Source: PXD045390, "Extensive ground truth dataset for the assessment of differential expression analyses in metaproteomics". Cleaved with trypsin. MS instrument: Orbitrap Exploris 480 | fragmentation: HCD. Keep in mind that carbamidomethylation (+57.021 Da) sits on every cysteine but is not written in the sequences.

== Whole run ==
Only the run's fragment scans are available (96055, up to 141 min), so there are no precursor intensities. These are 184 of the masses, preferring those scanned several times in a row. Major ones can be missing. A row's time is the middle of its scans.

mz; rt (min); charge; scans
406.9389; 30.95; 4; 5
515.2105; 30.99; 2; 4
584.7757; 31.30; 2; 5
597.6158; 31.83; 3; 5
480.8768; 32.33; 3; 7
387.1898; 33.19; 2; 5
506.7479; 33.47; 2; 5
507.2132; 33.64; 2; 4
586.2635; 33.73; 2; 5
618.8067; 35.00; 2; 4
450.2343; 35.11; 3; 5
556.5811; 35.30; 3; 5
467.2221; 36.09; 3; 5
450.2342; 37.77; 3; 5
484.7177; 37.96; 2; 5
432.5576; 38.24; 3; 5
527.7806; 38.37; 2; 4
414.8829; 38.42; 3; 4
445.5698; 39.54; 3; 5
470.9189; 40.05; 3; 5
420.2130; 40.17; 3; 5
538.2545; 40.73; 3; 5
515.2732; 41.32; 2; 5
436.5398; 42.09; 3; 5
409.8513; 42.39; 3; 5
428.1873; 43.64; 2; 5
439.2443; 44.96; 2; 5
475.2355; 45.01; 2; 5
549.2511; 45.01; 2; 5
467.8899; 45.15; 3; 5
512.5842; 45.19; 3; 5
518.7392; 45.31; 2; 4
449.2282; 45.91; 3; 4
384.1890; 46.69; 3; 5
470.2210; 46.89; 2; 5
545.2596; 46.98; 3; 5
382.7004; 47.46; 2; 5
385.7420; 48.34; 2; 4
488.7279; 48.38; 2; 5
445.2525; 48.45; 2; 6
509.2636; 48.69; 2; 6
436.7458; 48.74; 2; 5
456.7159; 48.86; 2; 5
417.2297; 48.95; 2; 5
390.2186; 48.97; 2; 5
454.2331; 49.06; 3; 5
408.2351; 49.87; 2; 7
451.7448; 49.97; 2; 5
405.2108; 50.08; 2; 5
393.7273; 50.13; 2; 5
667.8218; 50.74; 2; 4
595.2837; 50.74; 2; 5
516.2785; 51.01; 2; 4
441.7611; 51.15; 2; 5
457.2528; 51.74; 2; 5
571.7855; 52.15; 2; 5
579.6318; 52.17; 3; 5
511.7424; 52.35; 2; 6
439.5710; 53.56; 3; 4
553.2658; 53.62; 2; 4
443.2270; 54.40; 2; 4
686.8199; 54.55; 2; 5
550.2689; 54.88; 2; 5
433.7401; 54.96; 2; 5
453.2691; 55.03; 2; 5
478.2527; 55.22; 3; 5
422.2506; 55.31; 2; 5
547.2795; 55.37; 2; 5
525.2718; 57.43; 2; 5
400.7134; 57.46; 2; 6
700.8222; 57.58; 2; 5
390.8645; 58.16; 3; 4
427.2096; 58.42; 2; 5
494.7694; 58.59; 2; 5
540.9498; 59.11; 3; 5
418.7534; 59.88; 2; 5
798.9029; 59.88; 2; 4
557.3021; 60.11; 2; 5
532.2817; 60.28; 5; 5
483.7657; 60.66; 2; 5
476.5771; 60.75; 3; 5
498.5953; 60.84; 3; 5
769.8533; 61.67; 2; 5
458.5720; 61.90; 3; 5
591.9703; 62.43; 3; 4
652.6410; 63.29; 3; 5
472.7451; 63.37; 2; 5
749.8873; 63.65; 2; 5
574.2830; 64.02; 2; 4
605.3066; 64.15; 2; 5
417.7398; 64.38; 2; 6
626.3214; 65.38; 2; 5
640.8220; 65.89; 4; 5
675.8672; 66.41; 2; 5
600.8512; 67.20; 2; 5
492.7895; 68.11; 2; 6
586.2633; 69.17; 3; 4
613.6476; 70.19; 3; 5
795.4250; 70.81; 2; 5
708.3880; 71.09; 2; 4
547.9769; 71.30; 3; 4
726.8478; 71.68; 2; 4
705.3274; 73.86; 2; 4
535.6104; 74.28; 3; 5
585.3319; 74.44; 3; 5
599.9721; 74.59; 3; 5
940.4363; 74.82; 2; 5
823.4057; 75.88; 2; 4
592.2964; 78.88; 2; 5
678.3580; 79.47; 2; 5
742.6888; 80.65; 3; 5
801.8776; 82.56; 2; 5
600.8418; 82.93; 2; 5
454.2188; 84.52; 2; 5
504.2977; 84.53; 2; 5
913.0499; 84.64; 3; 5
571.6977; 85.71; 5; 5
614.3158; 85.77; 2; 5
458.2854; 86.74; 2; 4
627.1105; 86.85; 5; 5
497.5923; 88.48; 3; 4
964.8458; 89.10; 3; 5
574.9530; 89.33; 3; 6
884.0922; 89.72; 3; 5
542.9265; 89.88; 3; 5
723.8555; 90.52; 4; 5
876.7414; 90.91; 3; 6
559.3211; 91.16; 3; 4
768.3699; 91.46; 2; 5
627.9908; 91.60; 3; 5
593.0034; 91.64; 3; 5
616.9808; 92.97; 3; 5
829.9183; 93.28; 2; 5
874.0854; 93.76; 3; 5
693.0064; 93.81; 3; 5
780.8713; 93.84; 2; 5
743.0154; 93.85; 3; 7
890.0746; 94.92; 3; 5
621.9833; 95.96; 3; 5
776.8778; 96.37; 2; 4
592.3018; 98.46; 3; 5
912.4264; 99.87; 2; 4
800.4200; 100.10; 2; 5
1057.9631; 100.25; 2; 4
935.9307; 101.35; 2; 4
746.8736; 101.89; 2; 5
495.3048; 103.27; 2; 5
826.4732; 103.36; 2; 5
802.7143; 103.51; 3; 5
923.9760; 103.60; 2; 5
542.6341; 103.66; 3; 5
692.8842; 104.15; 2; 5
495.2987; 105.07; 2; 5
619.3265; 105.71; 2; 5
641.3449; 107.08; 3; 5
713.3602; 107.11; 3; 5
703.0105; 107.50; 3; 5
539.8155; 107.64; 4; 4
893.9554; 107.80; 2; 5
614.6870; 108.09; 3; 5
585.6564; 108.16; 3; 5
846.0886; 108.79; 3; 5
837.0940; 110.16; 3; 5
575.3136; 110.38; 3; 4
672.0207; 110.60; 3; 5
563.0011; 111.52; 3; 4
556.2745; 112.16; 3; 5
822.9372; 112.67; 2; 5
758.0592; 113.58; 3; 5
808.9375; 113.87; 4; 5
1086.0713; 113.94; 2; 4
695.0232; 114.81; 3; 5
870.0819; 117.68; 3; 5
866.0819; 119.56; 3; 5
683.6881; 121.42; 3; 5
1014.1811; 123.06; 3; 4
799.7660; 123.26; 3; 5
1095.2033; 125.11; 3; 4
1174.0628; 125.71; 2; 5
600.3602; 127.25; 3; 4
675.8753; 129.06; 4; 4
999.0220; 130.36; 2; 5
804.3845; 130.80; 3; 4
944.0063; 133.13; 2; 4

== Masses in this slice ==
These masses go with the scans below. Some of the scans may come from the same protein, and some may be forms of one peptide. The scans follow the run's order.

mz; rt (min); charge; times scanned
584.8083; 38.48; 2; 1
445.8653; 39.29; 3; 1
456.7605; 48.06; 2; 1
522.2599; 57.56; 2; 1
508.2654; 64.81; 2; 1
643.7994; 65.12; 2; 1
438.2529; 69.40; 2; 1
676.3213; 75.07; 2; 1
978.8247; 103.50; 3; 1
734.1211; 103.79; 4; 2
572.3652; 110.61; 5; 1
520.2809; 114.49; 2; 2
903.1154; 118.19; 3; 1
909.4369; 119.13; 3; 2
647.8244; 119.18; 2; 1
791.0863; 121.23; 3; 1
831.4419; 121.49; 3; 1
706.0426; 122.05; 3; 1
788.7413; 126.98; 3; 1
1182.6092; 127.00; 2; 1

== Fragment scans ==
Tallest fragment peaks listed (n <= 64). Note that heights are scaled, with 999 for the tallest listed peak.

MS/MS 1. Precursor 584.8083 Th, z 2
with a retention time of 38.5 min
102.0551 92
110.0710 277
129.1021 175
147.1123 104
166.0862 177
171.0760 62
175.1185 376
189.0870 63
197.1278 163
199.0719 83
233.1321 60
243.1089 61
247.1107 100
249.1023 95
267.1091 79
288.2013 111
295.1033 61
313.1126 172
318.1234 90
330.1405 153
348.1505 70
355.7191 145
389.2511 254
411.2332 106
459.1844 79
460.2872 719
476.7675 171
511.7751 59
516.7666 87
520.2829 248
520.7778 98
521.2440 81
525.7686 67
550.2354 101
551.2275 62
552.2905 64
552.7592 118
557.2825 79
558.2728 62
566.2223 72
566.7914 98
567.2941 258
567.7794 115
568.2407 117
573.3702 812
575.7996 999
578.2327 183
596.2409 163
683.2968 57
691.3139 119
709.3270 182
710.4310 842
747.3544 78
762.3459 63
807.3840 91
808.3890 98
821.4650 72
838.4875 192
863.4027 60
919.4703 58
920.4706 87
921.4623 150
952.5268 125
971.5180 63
Fragment annotation:
175.1185	y1
288.2013	y2
389.2511	y3
460.2872	y4
573.3702	y5
710.4310	y6
355.7191	y6^2
838.4875	y7
952.5268	y8
476.7675	y8^2
520.2829	y9^2
459.1844	b4
596.2409	b5
709.3270	b6
821.4650	y7-17
411.2332	y7-17^2
511.7751	y9-17^2
199.0719	b2-18
313.1126	b3-18
578.2327	b5-18
691.3139	b6-18
762.3459	b7-18
863.4027	b8-18
102.0551	a1
189.0870	a2
575.7996	precursor-18^2
243.1089	int NQ
330.1405	int SNQ
110.0710	immonium H
Peptide call: ESNQHLATLR 0.99
Protein: Glutamate--cysteine ligase (RL0855, Q1ML03, Rhizobium johnstonii)

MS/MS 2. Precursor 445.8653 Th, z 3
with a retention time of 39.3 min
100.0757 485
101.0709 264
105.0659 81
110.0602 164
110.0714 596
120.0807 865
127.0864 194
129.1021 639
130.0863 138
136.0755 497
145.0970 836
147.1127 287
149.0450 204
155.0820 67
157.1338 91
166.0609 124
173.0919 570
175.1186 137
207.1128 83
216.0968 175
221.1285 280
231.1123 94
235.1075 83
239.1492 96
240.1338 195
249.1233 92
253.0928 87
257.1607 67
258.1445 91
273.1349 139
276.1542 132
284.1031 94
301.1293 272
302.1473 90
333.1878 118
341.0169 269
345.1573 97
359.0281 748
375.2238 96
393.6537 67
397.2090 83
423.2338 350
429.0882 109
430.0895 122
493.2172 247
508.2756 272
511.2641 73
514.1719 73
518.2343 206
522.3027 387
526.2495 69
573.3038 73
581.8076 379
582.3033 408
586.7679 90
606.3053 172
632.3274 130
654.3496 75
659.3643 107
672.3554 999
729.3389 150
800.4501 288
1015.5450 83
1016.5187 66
Fragment annotation:
175.1186	y1
423.2338	y3
522.3027	y4
659.3643	y5
518.2343	y8^2
586.7679	y9^2
301.1293	b2
273.1349	a2
514.1719	int HDCT
110.0714	immonium H
120.0807	immonium F
136.0755	immonium Y
Peptide call: YHDCTHVTFR 0.90
Protein: Glutamate--cysteine ligase (RL0855, Q1ML03, Rhizobium johnstonii)
Further peaks fit a co-eluting peptide: ATFSQKPAEVEK/3 at m/z 445.57, with y1 147.1127, b2 173.0919, y2 276.1542, y3 375.2238, y6 672.3554, y7 800.4501, y9 1015.5450

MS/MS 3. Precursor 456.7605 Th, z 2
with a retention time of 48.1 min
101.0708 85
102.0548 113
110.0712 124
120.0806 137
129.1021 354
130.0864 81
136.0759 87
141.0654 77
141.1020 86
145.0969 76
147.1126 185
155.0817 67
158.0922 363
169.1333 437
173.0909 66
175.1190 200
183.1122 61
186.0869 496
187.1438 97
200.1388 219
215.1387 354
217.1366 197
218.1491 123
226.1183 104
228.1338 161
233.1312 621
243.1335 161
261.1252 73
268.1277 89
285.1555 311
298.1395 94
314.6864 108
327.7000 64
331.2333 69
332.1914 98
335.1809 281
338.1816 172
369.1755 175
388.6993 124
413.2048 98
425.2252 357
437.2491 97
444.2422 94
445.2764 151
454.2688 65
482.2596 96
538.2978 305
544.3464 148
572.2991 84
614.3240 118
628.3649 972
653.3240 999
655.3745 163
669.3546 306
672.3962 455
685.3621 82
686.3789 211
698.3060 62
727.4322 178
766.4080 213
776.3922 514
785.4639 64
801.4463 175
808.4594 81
Fragment annotation:
147.1126	y1
331.2333	y3
628.3649	y6
314.6864	y6^2
727.4322	y7
186.0869	b2
285.1555	b3
653.3240	b7
766.4080	b8
129.1021	y1-18
130.0864	y1-17
268.1277	b3-17
158.0922	a2
298.1395	int PAE
369.1755	int PAEA
482.2596	int PAEAL
102.0548	immonium E
Peptide call: NAVPAEALK 0.99
Protein: Glutamate--cysteine ligase (RL0855, Q1ML03, Rhizobium johnstonii)

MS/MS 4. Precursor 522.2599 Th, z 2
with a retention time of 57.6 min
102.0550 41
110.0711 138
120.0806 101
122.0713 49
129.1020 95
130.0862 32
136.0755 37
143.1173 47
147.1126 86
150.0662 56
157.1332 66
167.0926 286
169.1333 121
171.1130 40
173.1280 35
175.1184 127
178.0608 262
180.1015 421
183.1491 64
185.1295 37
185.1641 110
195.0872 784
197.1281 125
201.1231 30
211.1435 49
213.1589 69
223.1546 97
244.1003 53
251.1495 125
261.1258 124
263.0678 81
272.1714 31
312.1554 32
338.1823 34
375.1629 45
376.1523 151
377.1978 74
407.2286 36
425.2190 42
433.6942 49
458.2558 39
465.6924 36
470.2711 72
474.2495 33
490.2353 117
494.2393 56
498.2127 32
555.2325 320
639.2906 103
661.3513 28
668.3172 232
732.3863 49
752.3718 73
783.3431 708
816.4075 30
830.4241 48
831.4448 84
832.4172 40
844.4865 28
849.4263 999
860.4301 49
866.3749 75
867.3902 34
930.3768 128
Fragment annotation:
175.1184	y1
377.1978	y3
639.2906	y5
752.3718	y6
849.4263	y7
425.2190	y7^2
195.0872	b2
167.0926	a2
110.0711	immonium H
120.0806	immonium F
Peptide call: GHPLFDMAR 0.98
Protein: Glutamate--cysteine ligase (RL0855, Q1ML03, Rhizobium johnstonii)
Further peaks fit a co-eluting peptide: LM[+15.9949]DIGCYR/2 at m/z 522.24, with b2 261.1258, y2 338.1823, b3 376.1523, y3 498.2127, y4 555.2325, y5 668.3172, y6 783.3431, y7 930.3768

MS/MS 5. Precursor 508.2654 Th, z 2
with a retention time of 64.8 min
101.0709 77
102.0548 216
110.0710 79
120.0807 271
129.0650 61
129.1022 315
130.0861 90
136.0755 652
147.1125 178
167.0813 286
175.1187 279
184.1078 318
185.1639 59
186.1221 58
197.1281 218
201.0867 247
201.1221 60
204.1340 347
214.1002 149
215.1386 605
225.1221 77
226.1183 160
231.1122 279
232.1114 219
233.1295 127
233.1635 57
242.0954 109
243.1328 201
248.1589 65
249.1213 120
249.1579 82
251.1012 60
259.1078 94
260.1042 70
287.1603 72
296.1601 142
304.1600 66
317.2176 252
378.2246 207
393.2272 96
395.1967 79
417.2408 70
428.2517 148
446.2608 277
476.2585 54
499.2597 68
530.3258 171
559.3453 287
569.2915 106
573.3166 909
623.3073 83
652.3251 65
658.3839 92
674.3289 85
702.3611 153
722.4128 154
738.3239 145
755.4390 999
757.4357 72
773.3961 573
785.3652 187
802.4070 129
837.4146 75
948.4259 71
Fragment annotation:
175.1187	y1
476.2585	y4
573.3166	y5
287.1603	y5^2
702.3611	y6
773.3961	y7
243.1328	b2
225.1221	b2-18
296.1601	b3-18
102.0548	a1
215.1386	a2
499.2597	precursor-18^2
Peptide call: EIAEPMGIR 0.99
Protein: Glutamate--cysteine ligase (RL0855, Q1ML03, Rhizobium johnstonii)

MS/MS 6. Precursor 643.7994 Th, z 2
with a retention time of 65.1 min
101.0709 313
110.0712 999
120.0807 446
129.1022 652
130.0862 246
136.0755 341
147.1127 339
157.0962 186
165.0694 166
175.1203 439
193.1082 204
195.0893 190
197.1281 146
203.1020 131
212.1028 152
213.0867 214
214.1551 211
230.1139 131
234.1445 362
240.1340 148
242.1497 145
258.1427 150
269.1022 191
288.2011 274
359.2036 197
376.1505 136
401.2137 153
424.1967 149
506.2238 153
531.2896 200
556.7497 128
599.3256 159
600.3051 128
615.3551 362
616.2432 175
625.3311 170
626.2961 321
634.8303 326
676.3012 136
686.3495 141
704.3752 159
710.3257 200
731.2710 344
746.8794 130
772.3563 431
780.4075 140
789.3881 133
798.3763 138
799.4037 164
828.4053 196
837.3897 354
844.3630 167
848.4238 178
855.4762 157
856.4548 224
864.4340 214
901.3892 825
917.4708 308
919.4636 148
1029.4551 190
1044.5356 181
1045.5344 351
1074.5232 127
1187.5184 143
Fragment annotation:
175.1203	y1
731.2710	y5
844.3630	y6
901.3892	y7
1029.4551	y8
1187.5184	y10
157.0962	b2
258.1427	b3
837.3897	y7-64
506.2238	y8-18^2
556.7497	y9-18^2
240.1340	b3-18
129.1022	a2
376.1505	int LDM[+15.9949]
101.0709	immonium Q
136.0755	immonium Y
Peptide call: VGTQGLDM[+15.9949]MYR 0.60; alternatively VGTQGLDMM[+15.9949]YR 0.35
Too few site-determining ions to place the modification firmly.
Protein: Glutamate--cysteine ligase (RL0855, Q1ML03, Rhizobium johnstonii)

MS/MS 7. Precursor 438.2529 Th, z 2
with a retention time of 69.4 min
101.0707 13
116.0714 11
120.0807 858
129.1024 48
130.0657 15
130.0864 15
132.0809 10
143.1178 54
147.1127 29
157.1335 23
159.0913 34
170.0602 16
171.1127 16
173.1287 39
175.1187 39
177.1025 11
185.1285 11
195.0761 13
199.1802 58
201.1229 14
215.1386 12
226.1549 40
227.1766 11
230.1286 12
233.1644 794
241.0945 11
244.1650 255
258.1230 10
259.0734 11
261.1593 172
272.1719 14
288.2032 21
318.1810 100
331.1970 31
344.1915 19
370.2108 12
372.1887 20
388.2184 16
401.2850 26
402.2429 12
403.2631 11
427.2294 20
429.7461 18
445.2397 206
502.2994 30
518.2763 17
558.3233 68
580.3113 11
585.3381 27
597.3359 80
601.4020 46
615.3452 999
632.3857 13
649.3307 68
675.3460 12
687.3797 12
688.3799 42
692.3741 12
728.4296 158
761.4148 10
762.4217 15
Fragment annotation:
147.1127	y1
244.1650	y2
331.1970	y3
388.2184	y4
445.2397	y5
558.3233	y6
615.3452	y7
728.4296	y8
261.1593	b2
318.1810	b3
129.1024	y1-18
130.0864	y1-17
226.1549	y2-18
370.2108	y4-18
427.2294	y5-18
597.3359	y7-18
233.1644	a2
143.1178	int LG-28
171.1127	int LG
120.0807	immonium F
Peptide call: FLGIGGSPK 0.99
Protein: Glutamate--cysteine ligase (RL0855, Q1ML03, Rhizobium johnstonii)

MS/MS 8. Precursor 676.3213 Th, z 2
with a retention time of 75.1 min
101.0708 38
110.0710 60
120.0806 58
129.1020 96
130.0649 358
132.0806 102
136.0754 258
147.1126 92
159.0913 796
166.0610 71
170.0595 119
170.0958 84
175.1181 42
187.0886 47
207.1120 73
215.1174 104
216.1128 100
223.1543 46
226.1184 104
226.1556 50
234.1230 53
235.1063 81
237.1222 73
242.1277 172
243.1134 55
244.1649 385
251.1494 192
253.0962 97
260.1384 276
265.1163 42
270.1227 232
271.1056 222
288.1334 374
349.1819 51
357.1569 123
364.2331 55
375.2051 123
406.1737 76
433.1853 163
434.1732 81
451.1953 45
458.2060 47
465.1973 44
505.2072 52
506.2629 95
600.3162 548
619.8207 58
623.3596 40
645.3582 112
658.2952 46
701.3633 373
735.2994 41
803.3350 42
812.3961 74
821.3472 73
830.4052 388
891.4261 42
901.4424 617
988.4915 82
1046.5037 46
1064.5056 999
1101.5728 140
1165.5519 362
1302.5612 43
Fragment annotation:
147.1126	y1
244.1649	y2
375.2051	y3
600.3162	y5
701.3633	y6
830.4052	y7
901.4424	y8
1064.5056	y9
1165.5519	y10
288.1334	b2
451.1953	b3
129.1020	y1-18
226.1556	y2-18
812.3961	y7-18
1046.5037	y9-18
270.1227	b2-18
433.1853	b3-18
260.1384	a2
207.1120	int YA-28
226.1184	int PQ
235.1063	int YA
237.1222	int TY-28
265.1163	int TY
357.1569	int PQM
458.2060	int TPQM
465.1973	int TYAE
101.0708	immonium Q
136.0754	immonium Y
159.0913	immonium W
Peptide call: WTYAETPQMPK 0.99
Protein: Glutamate--cysteine ligase (RL0855, Q1ML03, Rhizobium johnstonii)

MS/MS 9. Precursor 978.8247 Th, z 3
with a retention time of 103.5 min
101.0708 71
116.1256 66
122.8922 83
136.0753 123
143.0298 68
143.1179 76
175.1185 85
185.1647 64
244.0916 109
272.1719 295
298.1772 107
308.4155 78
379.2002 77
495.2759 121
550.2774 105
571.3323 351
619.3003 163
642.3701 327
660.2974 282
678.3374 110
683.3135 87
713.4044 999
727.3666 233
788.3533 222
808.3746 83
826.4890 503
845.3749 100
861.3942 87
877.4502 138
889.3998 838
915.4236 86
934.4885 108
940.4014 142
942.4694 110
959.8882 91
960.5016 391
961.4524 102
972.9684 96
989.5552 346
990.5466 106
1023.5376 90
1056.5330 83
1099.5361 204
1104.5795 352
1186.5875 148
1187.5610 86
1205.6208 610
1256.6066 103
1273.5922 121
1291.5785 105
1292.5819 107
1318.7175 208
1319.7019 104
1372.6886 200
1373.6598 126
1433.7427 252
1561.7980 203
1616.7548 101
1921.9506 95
Fragment annotation:
175.1185	y1
272.1719	y2
571.3323	y5
642.3701	y6
713.4044	y7
826.4890	y8
989.5552	y9
495.2759	y9^2
1104.5795	y10
1205.6208	y11
1318.7175	y12
1433.7427	y13
1561.7980	y14
660.2974	b6
788.3533	b7
889.3998	b8
1099.5361	b10
550.2774	b10^2
1186.5875	b11
1273.5922	b12
1372.6886	b13
808.3746	b15^2
972.9684	b18^2
244.0916	int DQ
298.1772	int PLS
101.0708	immonium Q
136.0753	immonium Y
Peptide call: ARDTTDQTPLSSVQDLTDYIAAGNKPR via the M+1 peak 0.99
Protein: Glutamate--cysteine ligase (RL0855, Q1ML03, Rhizobium johnstonii)

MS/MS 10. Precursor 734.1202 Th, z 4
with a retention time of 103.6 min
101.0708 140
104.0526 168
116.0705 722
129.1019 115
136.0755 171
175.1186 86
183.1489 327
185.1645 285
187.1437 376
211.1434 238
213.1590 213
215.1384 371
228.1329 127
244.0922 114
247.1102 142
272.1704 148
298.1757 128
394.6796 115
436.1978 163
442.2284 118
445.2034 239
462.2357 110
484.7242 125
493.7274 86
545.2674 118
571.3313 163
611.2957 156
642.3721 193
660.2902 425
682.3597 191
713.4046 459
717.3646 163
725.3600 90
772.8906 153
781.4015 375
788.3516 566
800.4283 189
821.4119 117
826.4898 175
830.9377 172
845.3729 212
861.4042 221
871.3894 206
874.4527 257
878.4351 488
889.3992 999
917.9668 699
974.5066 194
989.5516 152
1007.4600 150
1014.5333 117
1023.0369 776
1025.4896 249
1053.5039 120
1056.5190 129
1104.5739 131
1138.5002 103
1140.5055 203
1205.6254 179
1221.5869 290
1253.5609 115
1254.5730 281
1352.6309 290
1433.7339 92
Fragment annotation:
175.1186	y1
272.1704	y2
571.3313	y5
642.3721	y6
713.4046	y7
826.4898	y8
989.5516	y9
1104.5739	y10
1205.6254	y11
1433.7339	y13
717.3646	y13^2
781.4015	y14^2
830.9377	y15^2
874.4527	y16^2
917.9668	y17^2
974.5066	y18^2
1023.0369	y19^2
682.3597	y19^3
545.2674	b5
660.2902	b6
788.3516	b7
394.6796	b7^2
889.3992	b8
445.2034	b8^2
493.7274	b9^2
772.8906	y14-17^2
871.3894	b8-18
436.1978	b8-18^2
484.7242	b9-18^2
861.4042	a8
183.1489	int PL-28
187.1437	int LT-28
211.1434	int PL
215.1384	int LT
228.1329	int VQ
244.0922	int DQ
298.1757	int PLS
101.0708	immonium Q
136.0755	immonium Y
Peptide call: ARDTTDQTPLSSVQDLTDYIAAGNKPR 0.99
Protein: Glutamate--cysteine ligase (RL0855, Q1ML03, Rhizobium johnstonii)
Further peaks fit a co-eluting peptide: VLNDFGSPSIFDR/2 at m/z 733.87, with b2 213.1590, b4 442.2284, y7 821.4119, y8 878.4351, y11 1254.5730

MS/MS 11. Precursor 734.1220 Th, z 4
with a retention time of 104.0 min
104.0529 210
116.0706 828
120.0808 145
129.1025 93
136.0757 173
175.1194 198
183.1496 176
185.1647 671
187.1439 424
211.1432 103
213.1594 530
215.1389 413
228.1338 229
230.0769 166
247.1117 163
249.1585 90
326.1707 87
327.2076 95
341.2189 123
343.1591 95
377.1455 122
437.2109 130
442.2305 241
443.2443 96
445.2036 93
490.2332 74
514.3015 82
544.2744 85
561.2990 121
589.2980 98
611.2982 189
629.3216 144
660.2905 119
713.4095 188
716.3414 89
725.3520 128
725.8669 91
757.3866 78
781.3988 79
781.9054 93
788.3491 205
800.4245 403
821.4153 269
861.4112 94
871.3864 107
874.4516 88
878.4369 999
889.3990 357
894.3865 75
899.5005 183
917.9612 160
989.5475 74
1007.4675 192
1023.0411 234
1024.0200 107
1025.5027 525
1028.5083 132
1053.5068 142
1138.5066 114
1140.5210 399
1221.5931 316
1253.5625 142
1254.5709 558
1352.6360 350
The same precursor as scan 10 and at about the same time. Recurring here: scan 10's b8^2, y1, y7, y9, y14^2, y16^2, y17^2 and y19^2.
Fragment annotation:
175.1194	y1
514.3015	y4
713.4095	y7
989.5475	y9
781.3988	y14^2
874.4516	y16^2
917.9612	y17^2
1023.0411	y19^2
660.2905	b6
788.3491	b7
889.3990	b8
445.2036	b8^2
544.2744	y10-17^2
871.3864	b8-18
136.0757	immonium Y
781.9054	y14^2+i
Peptide call: ARDTTDQTPLSSVQDLTDYIAAGNKPR 0.90
Protein: Glutamate--cysteine ligase (RL0855, Q1ML03, Rhizobium johnstonii)
Further peaks fit a co-eluting peptide: VLNDFGSPSIFDR/2 at m/z 733.87, with b2 213.1594, y3 437.2109, b4 442.2305, b5 589.2980, y7 821.4153, y8 878.4369, y9 1025.5027, y10 1140.5210, y11 1254.5709

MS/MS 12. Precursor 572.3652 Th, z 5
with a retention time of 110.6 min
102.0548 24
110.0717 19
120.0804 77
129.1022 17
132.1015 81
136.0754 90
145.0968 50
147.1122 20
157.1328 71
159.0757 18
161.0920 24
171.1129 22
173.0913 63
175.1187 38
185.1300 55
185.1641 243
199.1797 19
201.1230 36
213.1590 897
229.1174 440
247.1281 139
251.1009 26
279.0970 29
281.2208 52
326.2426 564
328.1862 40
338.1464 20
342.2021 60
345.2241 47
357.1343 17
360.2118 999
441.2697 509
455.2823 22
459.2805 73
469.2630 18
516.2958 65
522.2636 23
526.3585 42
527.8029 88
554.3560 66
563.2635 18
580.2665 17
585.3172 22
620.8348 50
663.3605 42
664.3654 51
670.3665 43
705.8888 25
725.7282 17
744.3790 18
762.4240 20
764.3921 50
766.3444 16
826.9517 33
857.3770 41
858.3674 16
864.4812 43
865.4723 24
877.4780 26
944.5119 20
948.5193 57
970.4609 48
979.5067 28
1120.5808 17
Fragment annotation: none
Peptide call: no reliable match
Part of the spectrum fits: IAAEHLELAVADPDRLLDGIR/4 at m/z 572.56, with y1 175.1187, b2 185.1300, y3 345.2241, b5 522.2636, b7 764.3921, b8 877.4780, b9 948.5193

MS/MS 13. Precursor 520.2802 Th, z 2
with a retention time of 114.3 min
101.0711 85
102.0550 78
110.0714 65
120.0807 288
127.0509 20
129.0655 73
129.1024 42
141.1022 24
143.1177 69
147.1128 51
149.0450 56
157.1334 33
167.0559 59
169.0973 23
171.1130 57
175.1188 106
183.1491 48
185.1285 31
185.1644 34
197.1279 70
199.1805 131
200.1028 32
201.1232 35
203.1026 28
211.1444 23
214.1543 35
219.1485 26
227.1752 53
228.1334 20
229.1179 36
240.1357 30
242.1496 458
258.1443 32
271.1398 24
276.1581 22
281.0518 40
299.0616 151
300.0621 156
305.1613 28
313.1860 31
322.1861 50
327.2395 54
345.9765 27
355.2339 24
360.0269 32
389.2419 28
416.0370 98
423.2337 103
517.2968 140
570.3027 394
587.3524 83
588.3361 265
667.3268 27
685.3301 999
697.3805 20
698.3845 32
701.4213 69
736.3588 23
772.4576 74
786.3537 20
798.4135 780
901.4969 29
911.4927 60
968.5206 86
Fragment annotation:
175.1188	y1
322.1861	y2
423.2337	y3
570.3027	y4
685.3301	y5
798.4135	y6
911.4927	y7
968.5206	y8
129.0655	b2
242.1496	b3
355.2339	b4
305.1613	y2-17
101.0711	a2
214.1543	a3
327.2395	a4
143.1177	int GL-28
171.1130	int GL
199.1805	int LL-28
201.1232	int LD-28
227.1752	int LL
229.1179	int LD
120.0807	immonium F
Peptide call: AGLLDFTFR 0.99
Protein: Glutamate--cysteine ligase (RL0855, Q1ML03, Rhizobium johnstonii)
Further peaks fit a co-eluting peptide: GDVQGSIEAIAGALEK/3 at m/z 519.94, with y1 147.1128, y3 389.2419, y5 517.2968, y6 588.3361, y7 701.4213, y8 772.4576, y9 901.4969

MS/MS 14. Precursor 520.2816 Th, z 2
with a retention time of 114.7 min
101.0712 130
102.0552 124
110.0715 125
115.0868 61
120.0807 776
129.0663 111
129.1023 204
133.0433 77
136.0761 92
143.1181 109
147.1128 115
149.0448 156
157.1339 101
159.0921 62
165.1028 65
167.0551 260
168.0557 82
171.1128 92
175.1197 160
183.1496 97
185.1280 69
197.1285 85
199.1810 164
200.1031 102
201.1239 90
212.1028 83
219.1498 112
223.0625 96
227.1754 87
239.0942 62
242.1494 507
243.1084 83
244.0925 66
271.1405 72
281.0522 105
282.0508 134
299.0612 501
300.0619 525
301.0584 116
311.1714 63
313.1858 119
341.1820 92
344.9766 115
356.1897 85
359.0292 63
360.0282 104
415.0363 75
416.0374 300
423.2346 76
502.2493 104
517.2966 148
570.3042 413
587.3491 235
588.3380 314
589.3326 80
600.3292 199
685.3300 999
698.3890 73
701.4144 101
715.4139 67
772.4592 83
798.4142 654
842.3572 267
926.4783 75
Same precursor as scan 13 and at about the same time. Recurring here: scan 13's b2, b3, y1, y3, y4, y5 and y6.
Fragment annotation:
175.1197	y1
423.2346	y3
570.3042	y4
685.3300	y5
798.4142	y6
129.0663	b2
242.1494	b3
101.0712	a2
120.0807	immonium F
Peptide call: AGLLDFTFR 0.99
Protein: Glutamate--cysteine ligase (RL0855, Q1ML03, Rhizobium johnstonii)
Further peaks fit a co-eluting peptide: GDVQGSIEAIAGALEK/3 at m/z 519.94, with y1 147.1128, y5 517.2966, y6 588.3380, y7 701.4144, y8 772.4592

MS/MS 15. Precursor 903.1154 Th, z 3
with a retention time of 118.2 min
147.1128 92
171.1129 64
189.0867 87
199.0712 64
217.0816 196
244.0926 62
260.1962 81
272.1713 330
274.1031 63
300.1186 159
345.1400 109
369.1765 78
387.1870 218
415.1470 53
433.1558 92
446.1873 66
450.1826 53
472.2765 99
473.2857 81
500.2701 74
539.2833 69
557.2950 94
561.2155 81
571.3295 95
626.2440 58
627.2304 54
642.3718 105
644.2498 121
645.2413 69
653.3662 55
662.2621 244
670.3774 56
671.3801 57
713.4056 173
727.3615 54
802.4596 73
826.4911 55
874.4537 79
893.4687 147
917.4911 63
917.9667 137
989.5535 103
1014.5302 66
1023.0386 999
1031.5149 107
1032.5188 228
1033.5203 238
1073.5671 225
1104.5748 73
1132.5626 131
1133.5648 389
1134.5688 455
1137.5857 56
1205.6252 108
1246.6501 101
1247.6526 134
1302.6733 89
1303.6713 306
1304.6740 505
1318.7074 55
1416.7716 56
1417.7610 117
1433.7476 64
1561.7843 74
Fragment annotation:
272.1713	y2
571.3295	y5
642.3718	y6
713.4056	y7
826.4911	y8
989.5535	y9
1104.5748	y10
1205.6252	y11
1318.7074	y12
1433.7476	y13
1561.7843	y14
874.4537	y16^2
917.9667	y17^2
1023.0386	y19^2
1073.5671	y20^2
1137.5857	y21^2
217.0816	b2
433.1558	b4
561.2155	b5
662.2621	b6
1014.5302	y19-17^2
199.0712	b2-18
300.1186	b3-18
415.1470	b4-18
644.2498	b6-18
645.2413	b6-17
189.0867	a2
244.0926	int DQ
345.1400	int TDQ
446.1873	int TTDQ
Peptide call: DTTDQTPLSSVQDLTDYIAAGNKPR via the M+1 peak 0.99
Protein: Glutamate--cysteine ligase (RL0855, Q1ML03, Rhizobium johnstonii)

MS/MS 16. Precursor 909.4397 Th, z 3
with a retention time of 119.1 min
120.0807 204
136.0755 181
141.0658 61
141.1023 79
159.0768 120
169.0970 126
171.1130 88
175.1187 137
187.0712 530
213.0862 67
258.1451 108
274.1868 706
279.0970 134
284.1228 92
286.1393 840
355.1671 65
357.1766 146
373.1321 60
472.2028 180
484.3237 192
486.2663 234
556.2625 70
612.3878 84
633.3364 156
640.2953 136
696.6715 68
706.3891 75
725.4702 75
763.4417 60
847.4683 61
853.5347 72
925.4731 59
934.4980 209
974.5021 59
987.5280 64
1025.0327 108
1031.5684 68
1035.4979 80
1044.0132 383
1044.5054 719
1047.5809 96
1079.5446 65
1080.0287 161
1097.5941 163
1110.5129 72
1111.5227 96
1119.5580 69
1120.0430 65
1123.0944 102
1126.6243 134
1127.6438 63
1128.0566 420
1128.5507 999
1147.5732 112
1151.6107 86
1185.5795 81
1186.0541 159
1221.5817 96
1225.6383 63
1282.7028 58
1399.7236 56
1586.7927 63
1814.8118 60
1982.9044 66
Fragment annotation:
175.1187	y1
274.1868	y2
486.2663	y4
633.3364	y5
847.4683	y7
934.4980	y8
1047.5809	y9
1399.7236	y12
1128.0566	y20^2
187.0712	b2
286.1393	b3
357.1766	b4
472.2028	b5
640.2953	b7
1035.4979	y18-17^2
159.0768	a2
258.1451	a3
141.1023	int PA-28
169.0970	int PA
171.1130	int VA
213.0862	int DP
284.1228	int ADP
120.0807	immonium F
1128.5507	y20^2+i
Peptide call: GEVADPAPTMGDWTNHLSTLFPDVR 0.90
Protein: Glutamate--cysteine ligase (RL0855, Q1ML03, Rhizobium johnstonii)

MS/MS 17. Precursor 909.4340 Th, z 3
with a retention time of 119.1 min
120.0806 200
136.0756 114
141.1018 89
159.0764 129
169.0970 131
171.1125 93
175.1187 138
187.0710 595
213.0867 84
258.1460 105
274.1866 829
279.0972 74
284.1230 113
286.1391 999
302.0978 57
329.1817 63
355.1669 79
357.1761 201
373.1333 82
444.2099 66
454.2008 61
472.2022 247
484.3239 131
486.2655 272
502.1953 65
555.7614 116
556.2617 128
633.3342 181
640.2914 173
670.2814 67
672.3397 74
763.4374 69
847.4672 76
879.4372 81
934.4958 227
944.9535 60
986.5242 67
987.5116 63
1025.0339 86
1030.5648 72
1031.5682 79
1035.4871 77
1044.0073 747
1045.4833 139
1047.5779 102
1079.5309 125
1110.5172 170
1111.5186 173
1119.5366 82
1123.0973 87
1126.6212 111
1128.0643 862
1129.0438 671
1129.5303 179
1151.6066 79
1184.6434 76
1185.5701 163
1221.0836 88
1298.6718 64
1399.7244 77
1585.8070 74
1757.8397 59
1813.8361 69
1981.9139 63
The same precursor as scan 16 and at about the same time. Recurring here: scan 16's y1, y2, y4, y5, y7, y8, y9 and y12.
Fragment annotation:
175.1187	y1
274.1866	y2
486.2655	y4
633.3342	y5
847.4672	y7
934.4958	y8
1047.5779	y9
1184.6434	y10
1298.6718	y11
1399.7244	y12
1585.8070	y13
1757.8397	y15
879.4372	y15^2
944.9535	y16^2
1044.0073	y18^2
1079.5309	y19^2
1185.5701	y21^2
1221.0836	y22^2
187.0710	b2
286.1391	b3
357.1761	b4
472.2022	b5
640.2914	b7
1030.5648	y9-17
1035.4871	y18-17^2
1119.5366	y20-17^2
159.0764	a2
258.1460	a3
329.1817	a4
444.2099	a5
141.1018	int PA-28
169.0970	int PA
171.1125	int VA
213.0867	int DP
284.1230	int ADP
502.1953	int PTMGD
120.0806	immonium F
1031.5682	y9-17+i
Peptide call: GEVADPAPTMGDWTNHLSTLFPDVR 0.99
Protein: Glutamate--cysteine ligase (RL0855, Q1ML03, Rhizobium johnstonii)

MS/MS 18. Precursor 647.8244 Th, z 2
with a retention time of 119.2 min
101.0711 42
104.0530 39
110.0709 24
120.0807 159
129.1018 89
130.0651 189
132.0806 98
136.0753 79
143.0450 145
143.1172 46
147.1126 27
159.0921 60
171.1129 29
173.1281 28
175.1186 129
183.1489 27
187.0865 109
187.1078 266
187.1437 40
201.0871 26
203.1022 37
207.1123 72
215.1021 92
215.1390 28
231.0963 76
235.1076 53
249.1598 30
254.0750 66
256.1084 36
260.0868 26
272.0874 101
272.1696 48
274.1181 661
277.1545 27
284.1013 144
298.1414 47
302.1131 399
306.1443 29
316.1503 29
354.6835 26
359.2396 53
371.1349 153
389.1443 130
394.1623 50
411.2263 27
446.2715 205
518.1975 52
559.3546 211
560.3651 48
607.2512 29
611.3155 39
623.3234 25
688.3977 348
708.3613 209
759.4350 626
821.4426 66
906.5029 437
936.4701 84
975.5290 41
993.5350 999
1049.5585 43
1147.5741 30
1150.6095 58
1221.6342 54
Fragment annotation:
175.1186	y1
359.2396	y3
446.2715	y4
559.3546	y5
688.3977	y6
759.4350	y7
906.5029	y8
993.5350	y9
302.1131	b2
389.1443	b3
607.2512	b5
975.5290	y9-18
284.1013	b2-18
371.1349	b3-18
518.1975	b4-18
274.1181	a2
201.0871	int AE
207.1123	int SF-28
235.1076	int SF
306.1443	int SFA
120.0807	immonium F
159.0921	immonium W
Peptide call: DWSFAEISALR 0.99
Protein: Glutamate--cysteine ligase (RL0855, Q1ML03, Rhizobium johnstonii)
Further peaks fit a co-eluting peptide: DVTEYLATLDLPAHMPR/3 at m/z 648.00, with b2 215.1021, y2 272.1696, b3 316.1503, y6 708.3613, y7 821.4426, y8 936.4701, y9 1049.5585, y10 1150.6095, y11 1221.6342

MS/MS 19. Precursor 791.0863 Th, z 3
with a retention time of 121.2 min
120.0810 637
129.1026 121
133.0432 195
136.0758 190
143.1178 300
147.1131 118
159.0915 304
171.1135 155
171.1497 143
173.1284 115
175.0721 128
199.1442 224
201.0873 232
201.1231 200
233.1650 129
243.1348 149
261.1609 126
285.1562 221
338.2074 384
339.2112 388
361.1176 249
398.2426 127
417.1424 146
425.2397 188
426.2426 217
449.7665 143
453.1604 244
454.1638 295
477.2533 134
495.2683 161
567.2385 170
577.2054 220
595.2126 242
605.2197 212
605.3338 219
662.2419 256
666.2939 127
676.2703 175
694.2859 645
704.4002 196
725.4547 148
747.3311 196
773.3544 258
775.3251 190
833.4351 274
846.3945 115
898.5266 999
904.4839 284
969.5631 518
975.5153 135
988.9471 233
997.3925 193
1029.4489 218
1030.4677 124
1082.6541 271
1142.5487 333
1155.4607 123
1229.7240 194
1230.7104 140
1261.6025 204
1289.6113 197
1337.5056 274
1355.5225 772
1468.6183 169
Fragment annotation:
147.1131	y1
898.5266	y8
449.7665	y8^2
969.5631	y9
1082.6541	y10
1229.7240	y11
1029.4489	b9
1142.5487	b10
1289.6113	b11
129.1026	y1-18
201.1231	y2-17
495.2683	b4-18
833.4351	b15-18^2
120.0810	immonium F
Peptide call: LNREGQDESIFLAPLEEVLAK 0.90
Protein: Glutamate--cysteine ligase (RL0855, Q1ML03, Rhizobium johnstonii)
Further peaks fit a co-eluting peptide: VVVTGLGVVSSIGNDAAEVTESLR/3 at m/z 791.43, with b2 199.1442, y6 704.4002, b8 725.4547, y9 975.5153, y12 1261.6025

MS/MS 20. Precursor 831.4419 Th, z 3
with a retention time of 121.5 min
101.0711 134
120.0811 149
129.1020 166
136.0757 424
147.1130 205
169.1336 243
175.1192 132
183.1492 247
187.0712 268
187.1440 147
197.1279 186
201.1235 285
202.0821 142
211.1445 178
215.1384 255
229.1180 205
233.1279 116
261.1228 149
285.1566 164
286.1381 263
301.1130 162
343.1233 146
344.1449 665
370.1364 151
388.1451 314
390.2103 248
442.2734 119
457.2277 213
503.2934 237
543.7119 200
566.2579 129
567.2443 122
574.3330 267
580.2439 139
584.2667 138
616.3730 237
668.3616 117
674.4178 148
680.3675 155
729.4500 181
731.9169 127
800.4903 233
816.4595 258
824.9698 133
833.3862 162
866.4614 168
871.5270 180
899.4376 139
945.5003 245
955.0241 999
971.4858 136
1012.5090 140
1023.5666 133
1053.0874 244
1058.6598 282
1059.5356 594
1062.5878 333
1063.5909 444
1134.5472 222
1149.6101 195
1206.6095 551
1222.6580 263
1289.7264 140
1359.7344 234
Fragment annotation:
147.1130	y1
674.4178	y6
1058.6598	y10
824.9698	y16^2
955.0241	y18^2
1053.0874	y20^2
187.0712	b2
301.1130	b3
388.1451	b4
584.2667	b6
129.1020	y1-18
816.4595	y16-17^2
370.1364	b4-18
566.2579	b6-18
567.2443	b6-17
580.2439	int PYFGD
101.0711	immonium Q
120.0811	immonium F
136.0757	immonium Y
Peptide call: ADNSPVPYFGDASISALLTGLQKK 0.90
Protein: Glutamate--cysteine ligase (RL0855, Q1ML03, Rhizobium johnstonii)
Further peaks fit a co-eluting peptide: DLDLFNEELALTNR/2 at m/z 831.92, with y1 175.1192, b2 229.1180, b3 344.1449, y3 390.2103, b4 457.2277, y4 503.2934, y5 574.3330, y8 945.5003, y9 1059.5356, y10 1206.6095

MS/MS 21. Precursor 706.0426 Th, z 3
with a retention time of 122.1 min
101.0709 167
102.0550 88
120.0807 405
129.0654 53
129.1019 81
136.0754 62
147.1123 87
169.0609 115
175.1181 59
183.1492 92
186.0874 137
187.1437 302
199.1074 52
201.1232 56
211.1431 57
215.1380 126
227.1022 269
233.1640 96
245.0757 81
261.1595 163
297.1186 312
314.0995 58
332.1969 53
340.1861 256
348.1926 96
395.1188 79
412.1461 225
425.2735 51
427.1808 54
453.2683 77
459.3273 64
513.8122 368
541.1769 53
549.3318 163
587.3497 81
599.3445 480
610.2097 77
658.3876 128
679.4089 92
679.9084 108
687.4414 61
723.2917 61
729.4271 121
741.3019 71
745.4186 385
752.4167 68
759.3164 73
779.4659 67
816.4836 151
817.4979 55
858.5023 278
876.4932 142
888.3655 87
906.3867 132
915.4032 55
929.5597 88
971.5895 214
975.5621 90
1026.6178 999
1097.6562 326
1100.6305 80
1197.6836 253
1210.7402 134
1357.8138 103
Fragment annotation:
147.1123	y1
459.3273	y4
687.4414	y6
816.4836	y7
929.5597	y8
1026.6178	y9
513.8122	y9^2
1097.6562	y10
549.3318	y10^2
1210.7402	y11
1357.8138	y12
679.4089	y12^2
779.4659	y14^2
759.3164	b7
906.3867	b8
129.1019	y1-18
169.0609	b2-18
297.1186	b3-18
412.1461	b4-18
741.3019	b7-18
888.3655	b8-18
102.0550	a1
183.1492	int PL-28
186.0874	int GQ
201.1232	int SI
211.1431	int PL
233.1640	int IF-28
245.0757	int DE
261.1595	int IF
332.1969	int FLA
340.1861	int PLE
348.1926	int SIF
101.0709	immonium Q
120.0807	immonium F
679.9084	y12^2+i
Peptide call: EGQDESIFLAPLEEVLAKK 0.99
Protein: Glutamate--cysteine ligase (RL0855, Q1ML03, Rhizobium johnstonii)
Further peaks fit a co-eluting peptide: TLPELLSAIDAIR/2 at m/z 706.41, with y1 175.1181, b2 215.1380, y5 587.3497, y6 658.3876, y7 745.4186, y8 858.5023, y9 971.5895, y10 1100.6305, y11 1197.6836

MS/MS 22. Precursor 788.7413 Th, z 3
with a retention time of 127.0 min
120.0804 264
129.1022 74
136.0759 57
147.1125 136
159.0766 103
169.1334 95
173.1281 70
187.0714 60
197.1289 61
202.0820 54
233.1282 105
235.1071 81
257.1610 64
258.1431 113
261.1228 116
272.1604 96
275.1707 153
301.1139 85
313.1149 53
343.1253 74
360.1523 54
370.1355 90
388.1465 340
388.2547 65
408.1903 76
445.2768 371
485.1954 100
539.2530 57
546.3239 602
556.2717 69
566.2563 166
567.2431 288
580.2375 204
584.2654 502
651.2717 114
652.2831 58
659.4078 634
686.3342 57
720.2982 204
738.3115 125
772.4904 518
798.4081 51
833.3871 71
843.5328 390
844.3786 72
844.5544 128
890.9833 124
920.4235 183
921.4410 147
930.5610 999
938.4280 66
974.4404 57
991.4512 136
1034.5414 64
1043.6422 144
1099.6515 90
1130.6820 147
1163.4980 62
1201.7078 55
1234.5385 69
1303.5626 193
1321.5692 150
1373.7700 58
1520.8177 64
Against scan 20, this peptide measures about 128.10 Da lighter. The peaks in common include that scan's b2, b3, b4, b6 and y1. Shifted by that mass, divided by the ion's charge: scan 20's y6 to 546.3239 (y5 here), y10 to 930.5610 (y9 here), y18^2 to 890.9833 (y17^2 here).
Fragment annotation:
147.1125	y1
275.1707	y2
388.2547	y3
445.2768	y4
546.3239	y5
659.4078	y6
772.4904	y7
843.5328	y8
930.5610	y9
1043.6422	y10
1130.6820	y11
1201.7078	y12
1373.7700	y14
1520.8177	y15
890.9833	y17^2
187.0714	b2
301.1139	b3
388.1465	b4
485.1954	b5
584.2654	b6
844.3786	b8
991.4512	b9
1163.4980	b11
1234.5385	b12
1321.5692	b13
129.1022	y1-18
257.1610	y2-18
258.1431	y2-17
370.1355	b4-18
566.2563	b6-18
567.2431	b6-17
1303.5626	b13-18
159.0766	a2
360.1523	a4
556.2717	a6
169.1334	int PV-28
197.1289	int PV
202.0820	int NS
233.1282	int PY-28
261.1228	int PY
272.1604	int ASI
408.1903	int PYF
580.2375	int PYFGD
651.2717	int PYFGDA
120.0804	immonium F
136.0759	immonium Y
Peptide call: ADNSPVPYFGDASISALLTGLQK 0.99
Protein: Glutamate--cysteine ligase (RL0855, Q1ML03, Rhizobium johnstonii)

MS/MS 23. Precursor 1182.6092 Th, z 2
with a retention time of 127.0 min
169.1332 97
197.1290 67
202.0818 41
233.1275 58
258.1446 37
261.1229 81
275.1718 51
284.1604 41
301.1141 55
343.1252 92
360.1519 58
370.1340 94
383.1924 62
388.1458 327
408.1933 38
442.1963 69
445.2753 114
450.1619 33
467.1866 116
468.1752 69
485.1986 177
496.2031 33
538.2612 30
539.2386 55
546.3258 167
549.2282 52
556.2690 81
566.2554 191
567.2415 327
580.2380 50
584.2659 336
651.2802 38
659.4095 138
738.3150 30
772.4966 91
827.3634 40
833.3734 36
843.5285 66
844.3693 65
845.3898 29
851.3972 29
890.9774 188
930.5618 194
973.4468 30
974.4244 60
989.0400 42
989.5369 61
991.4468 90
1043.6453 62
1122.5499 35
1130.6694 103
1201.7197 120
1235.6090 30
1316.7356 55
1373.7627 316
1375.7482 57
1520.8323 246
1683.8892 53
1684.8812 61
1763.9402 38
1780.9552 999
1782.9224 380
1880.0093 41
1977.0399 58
The same neutral mass as scan 22, at another charge and at about the same time. The peaks in common include scan 22's y8, y9, y10, y11, y12, y14, y15 and y17^2.
Fragment annotation:
275.1718	y2
445.2753	y4
546.3258	y5
659.4095	y6
772.4966	y7
843.5285	y8
930.5618	y9
1043.6453	y10
1130.6694	y11
1201.7197	y12
1316.7356	y13
1373.7627	y14
1520.8323	y15
1683.8892	y16
1780.9552	y17
890.9774	y17^2
1880.0093	y18
1977.0399	y19
989.0400	y19^2
301.1141	b3
388.1458	b4
485.1986	b5
584.2659	b6
844.3693	b8
991.4468	b9
258.1446	y2-17
1763.9402	y17-17
370.1340	b4-18
467.1866	b5-18
468.1752	b5-17
566.2554	b6-18
567.2415	b6-17
827.3634	b8-17
973.4468	b9-18
974.4244	b9-17
360.1519	a4
556.2690	a6
169.1332	int PV-28
197.1290	int PV
202.0818	int NS
233.1275	int PY-28
261.1229	int PY
284.1604	int SPV
408.1933	int PYF
580.2380	int PYFGD
651.2802	int PYFGDA
989.5369	y19^2+i
1684.8812	y16+i
Peptide call: ADNSPVPYFGDASISALLTGLQK 0.99
Protein: Glutamate--cysteine ligase (RL0855, Q1ML03, Rhizobium johnstonii)

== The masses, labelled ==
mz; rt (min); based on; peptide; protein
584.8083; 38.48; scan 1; ESNQHLATLR; Glutamate--cysteine ligase (Q1ML03)
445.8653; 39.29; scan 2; YHDCTHVTFR; Glutamate--cysteine ligase (Q1ML03)
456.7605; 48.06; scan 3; NAVPAEALK; Glutamate--cysteine ligase (Q1ML03)
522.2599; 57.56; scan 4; GHPLFDMAR; Glutamate--cysteine ligase (Q1ML03)
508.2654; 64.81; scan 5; EIAEPMGIR; Glutamate--cysteine ligase (Q1ML03)
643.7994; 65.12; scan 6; VGTQGLDM[+15.9949]MYR (site uncertain); Glutamate--cysteine ligase (Q1ML03)
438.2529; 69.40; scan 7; FLGIGGSPK; Glutamate--cysteine ligase (Q1ML03)
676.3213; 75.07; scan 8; WTYAETPQMPK; Glutamate--cysteine ligase (Q1ML03)
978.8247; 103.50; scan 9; ARDTTDQTPLSSVQDLTDYIAAGNKPR via the M+1 peak; Glutamate--cysteine ligase (Q1ML03)
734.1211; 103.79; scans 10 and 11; ARDTTDQTPLSSVQDLTDYIAAGNKPR; Glutamate--cysteine ligase (Q1ML03)
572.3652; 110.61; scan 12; unknown; -
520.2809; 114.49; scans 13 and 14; AGLLDFTFR; Glutamate--cysteine ligase (Q1ML03)
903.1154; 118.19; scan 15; DTTDQTPLSSVQDLTDYIAAGNKPR via the M+1 peak; Glutamate--cysteine ligase (Q1ML03)
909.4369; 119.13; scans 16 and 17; GEVADPAPTMGDWTNHLSTLFPDVR; Glutamate--cysteine ligase (Q1ML03)
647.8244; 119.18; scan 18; DWSFAEISALR; Glutamate--cysteine ligase (Q1ML03)
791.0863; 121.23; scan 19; LNREGQDESIFLAPLEEVLAK; Glutamate--cysteine ligase (Q1ML03)
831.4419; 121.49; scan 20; ADNSPVPYFGDASISALLTGLQKK; Glutamate--cysteine ligase (Q1ML03)
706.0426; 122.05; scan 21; EGQDESIFLAPLEEVLAKK; Glutamate--cysteine ligase (Q1ML03)
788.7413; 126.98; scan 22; ADNSPVPYFGDASISALLTGLQK; Glutamate--cysteine ligase (Q1ML03)
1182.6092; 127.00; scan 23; ADNSPVPYFGDASISALLTGLQK; Glutamate--cysteine ligase (Q1ML03)

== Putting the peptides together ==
- Scans 1, 2, 3, 4, 5, 6, 7, 8, 9, 10, 11, 13, 14, 15, 16, 17, 18, 19, 20, 21, 22 and 23: 17 peptides of Glutamate--cysteine ligase (RL0855, Q1ML03, Rhizobium johnstonii). These scans cover residues 2-28, 45-68, 116-154, 167-177, 240-248, 274-283, 292-316, 360-379, 384-392 and 408-429 of its 457 residues.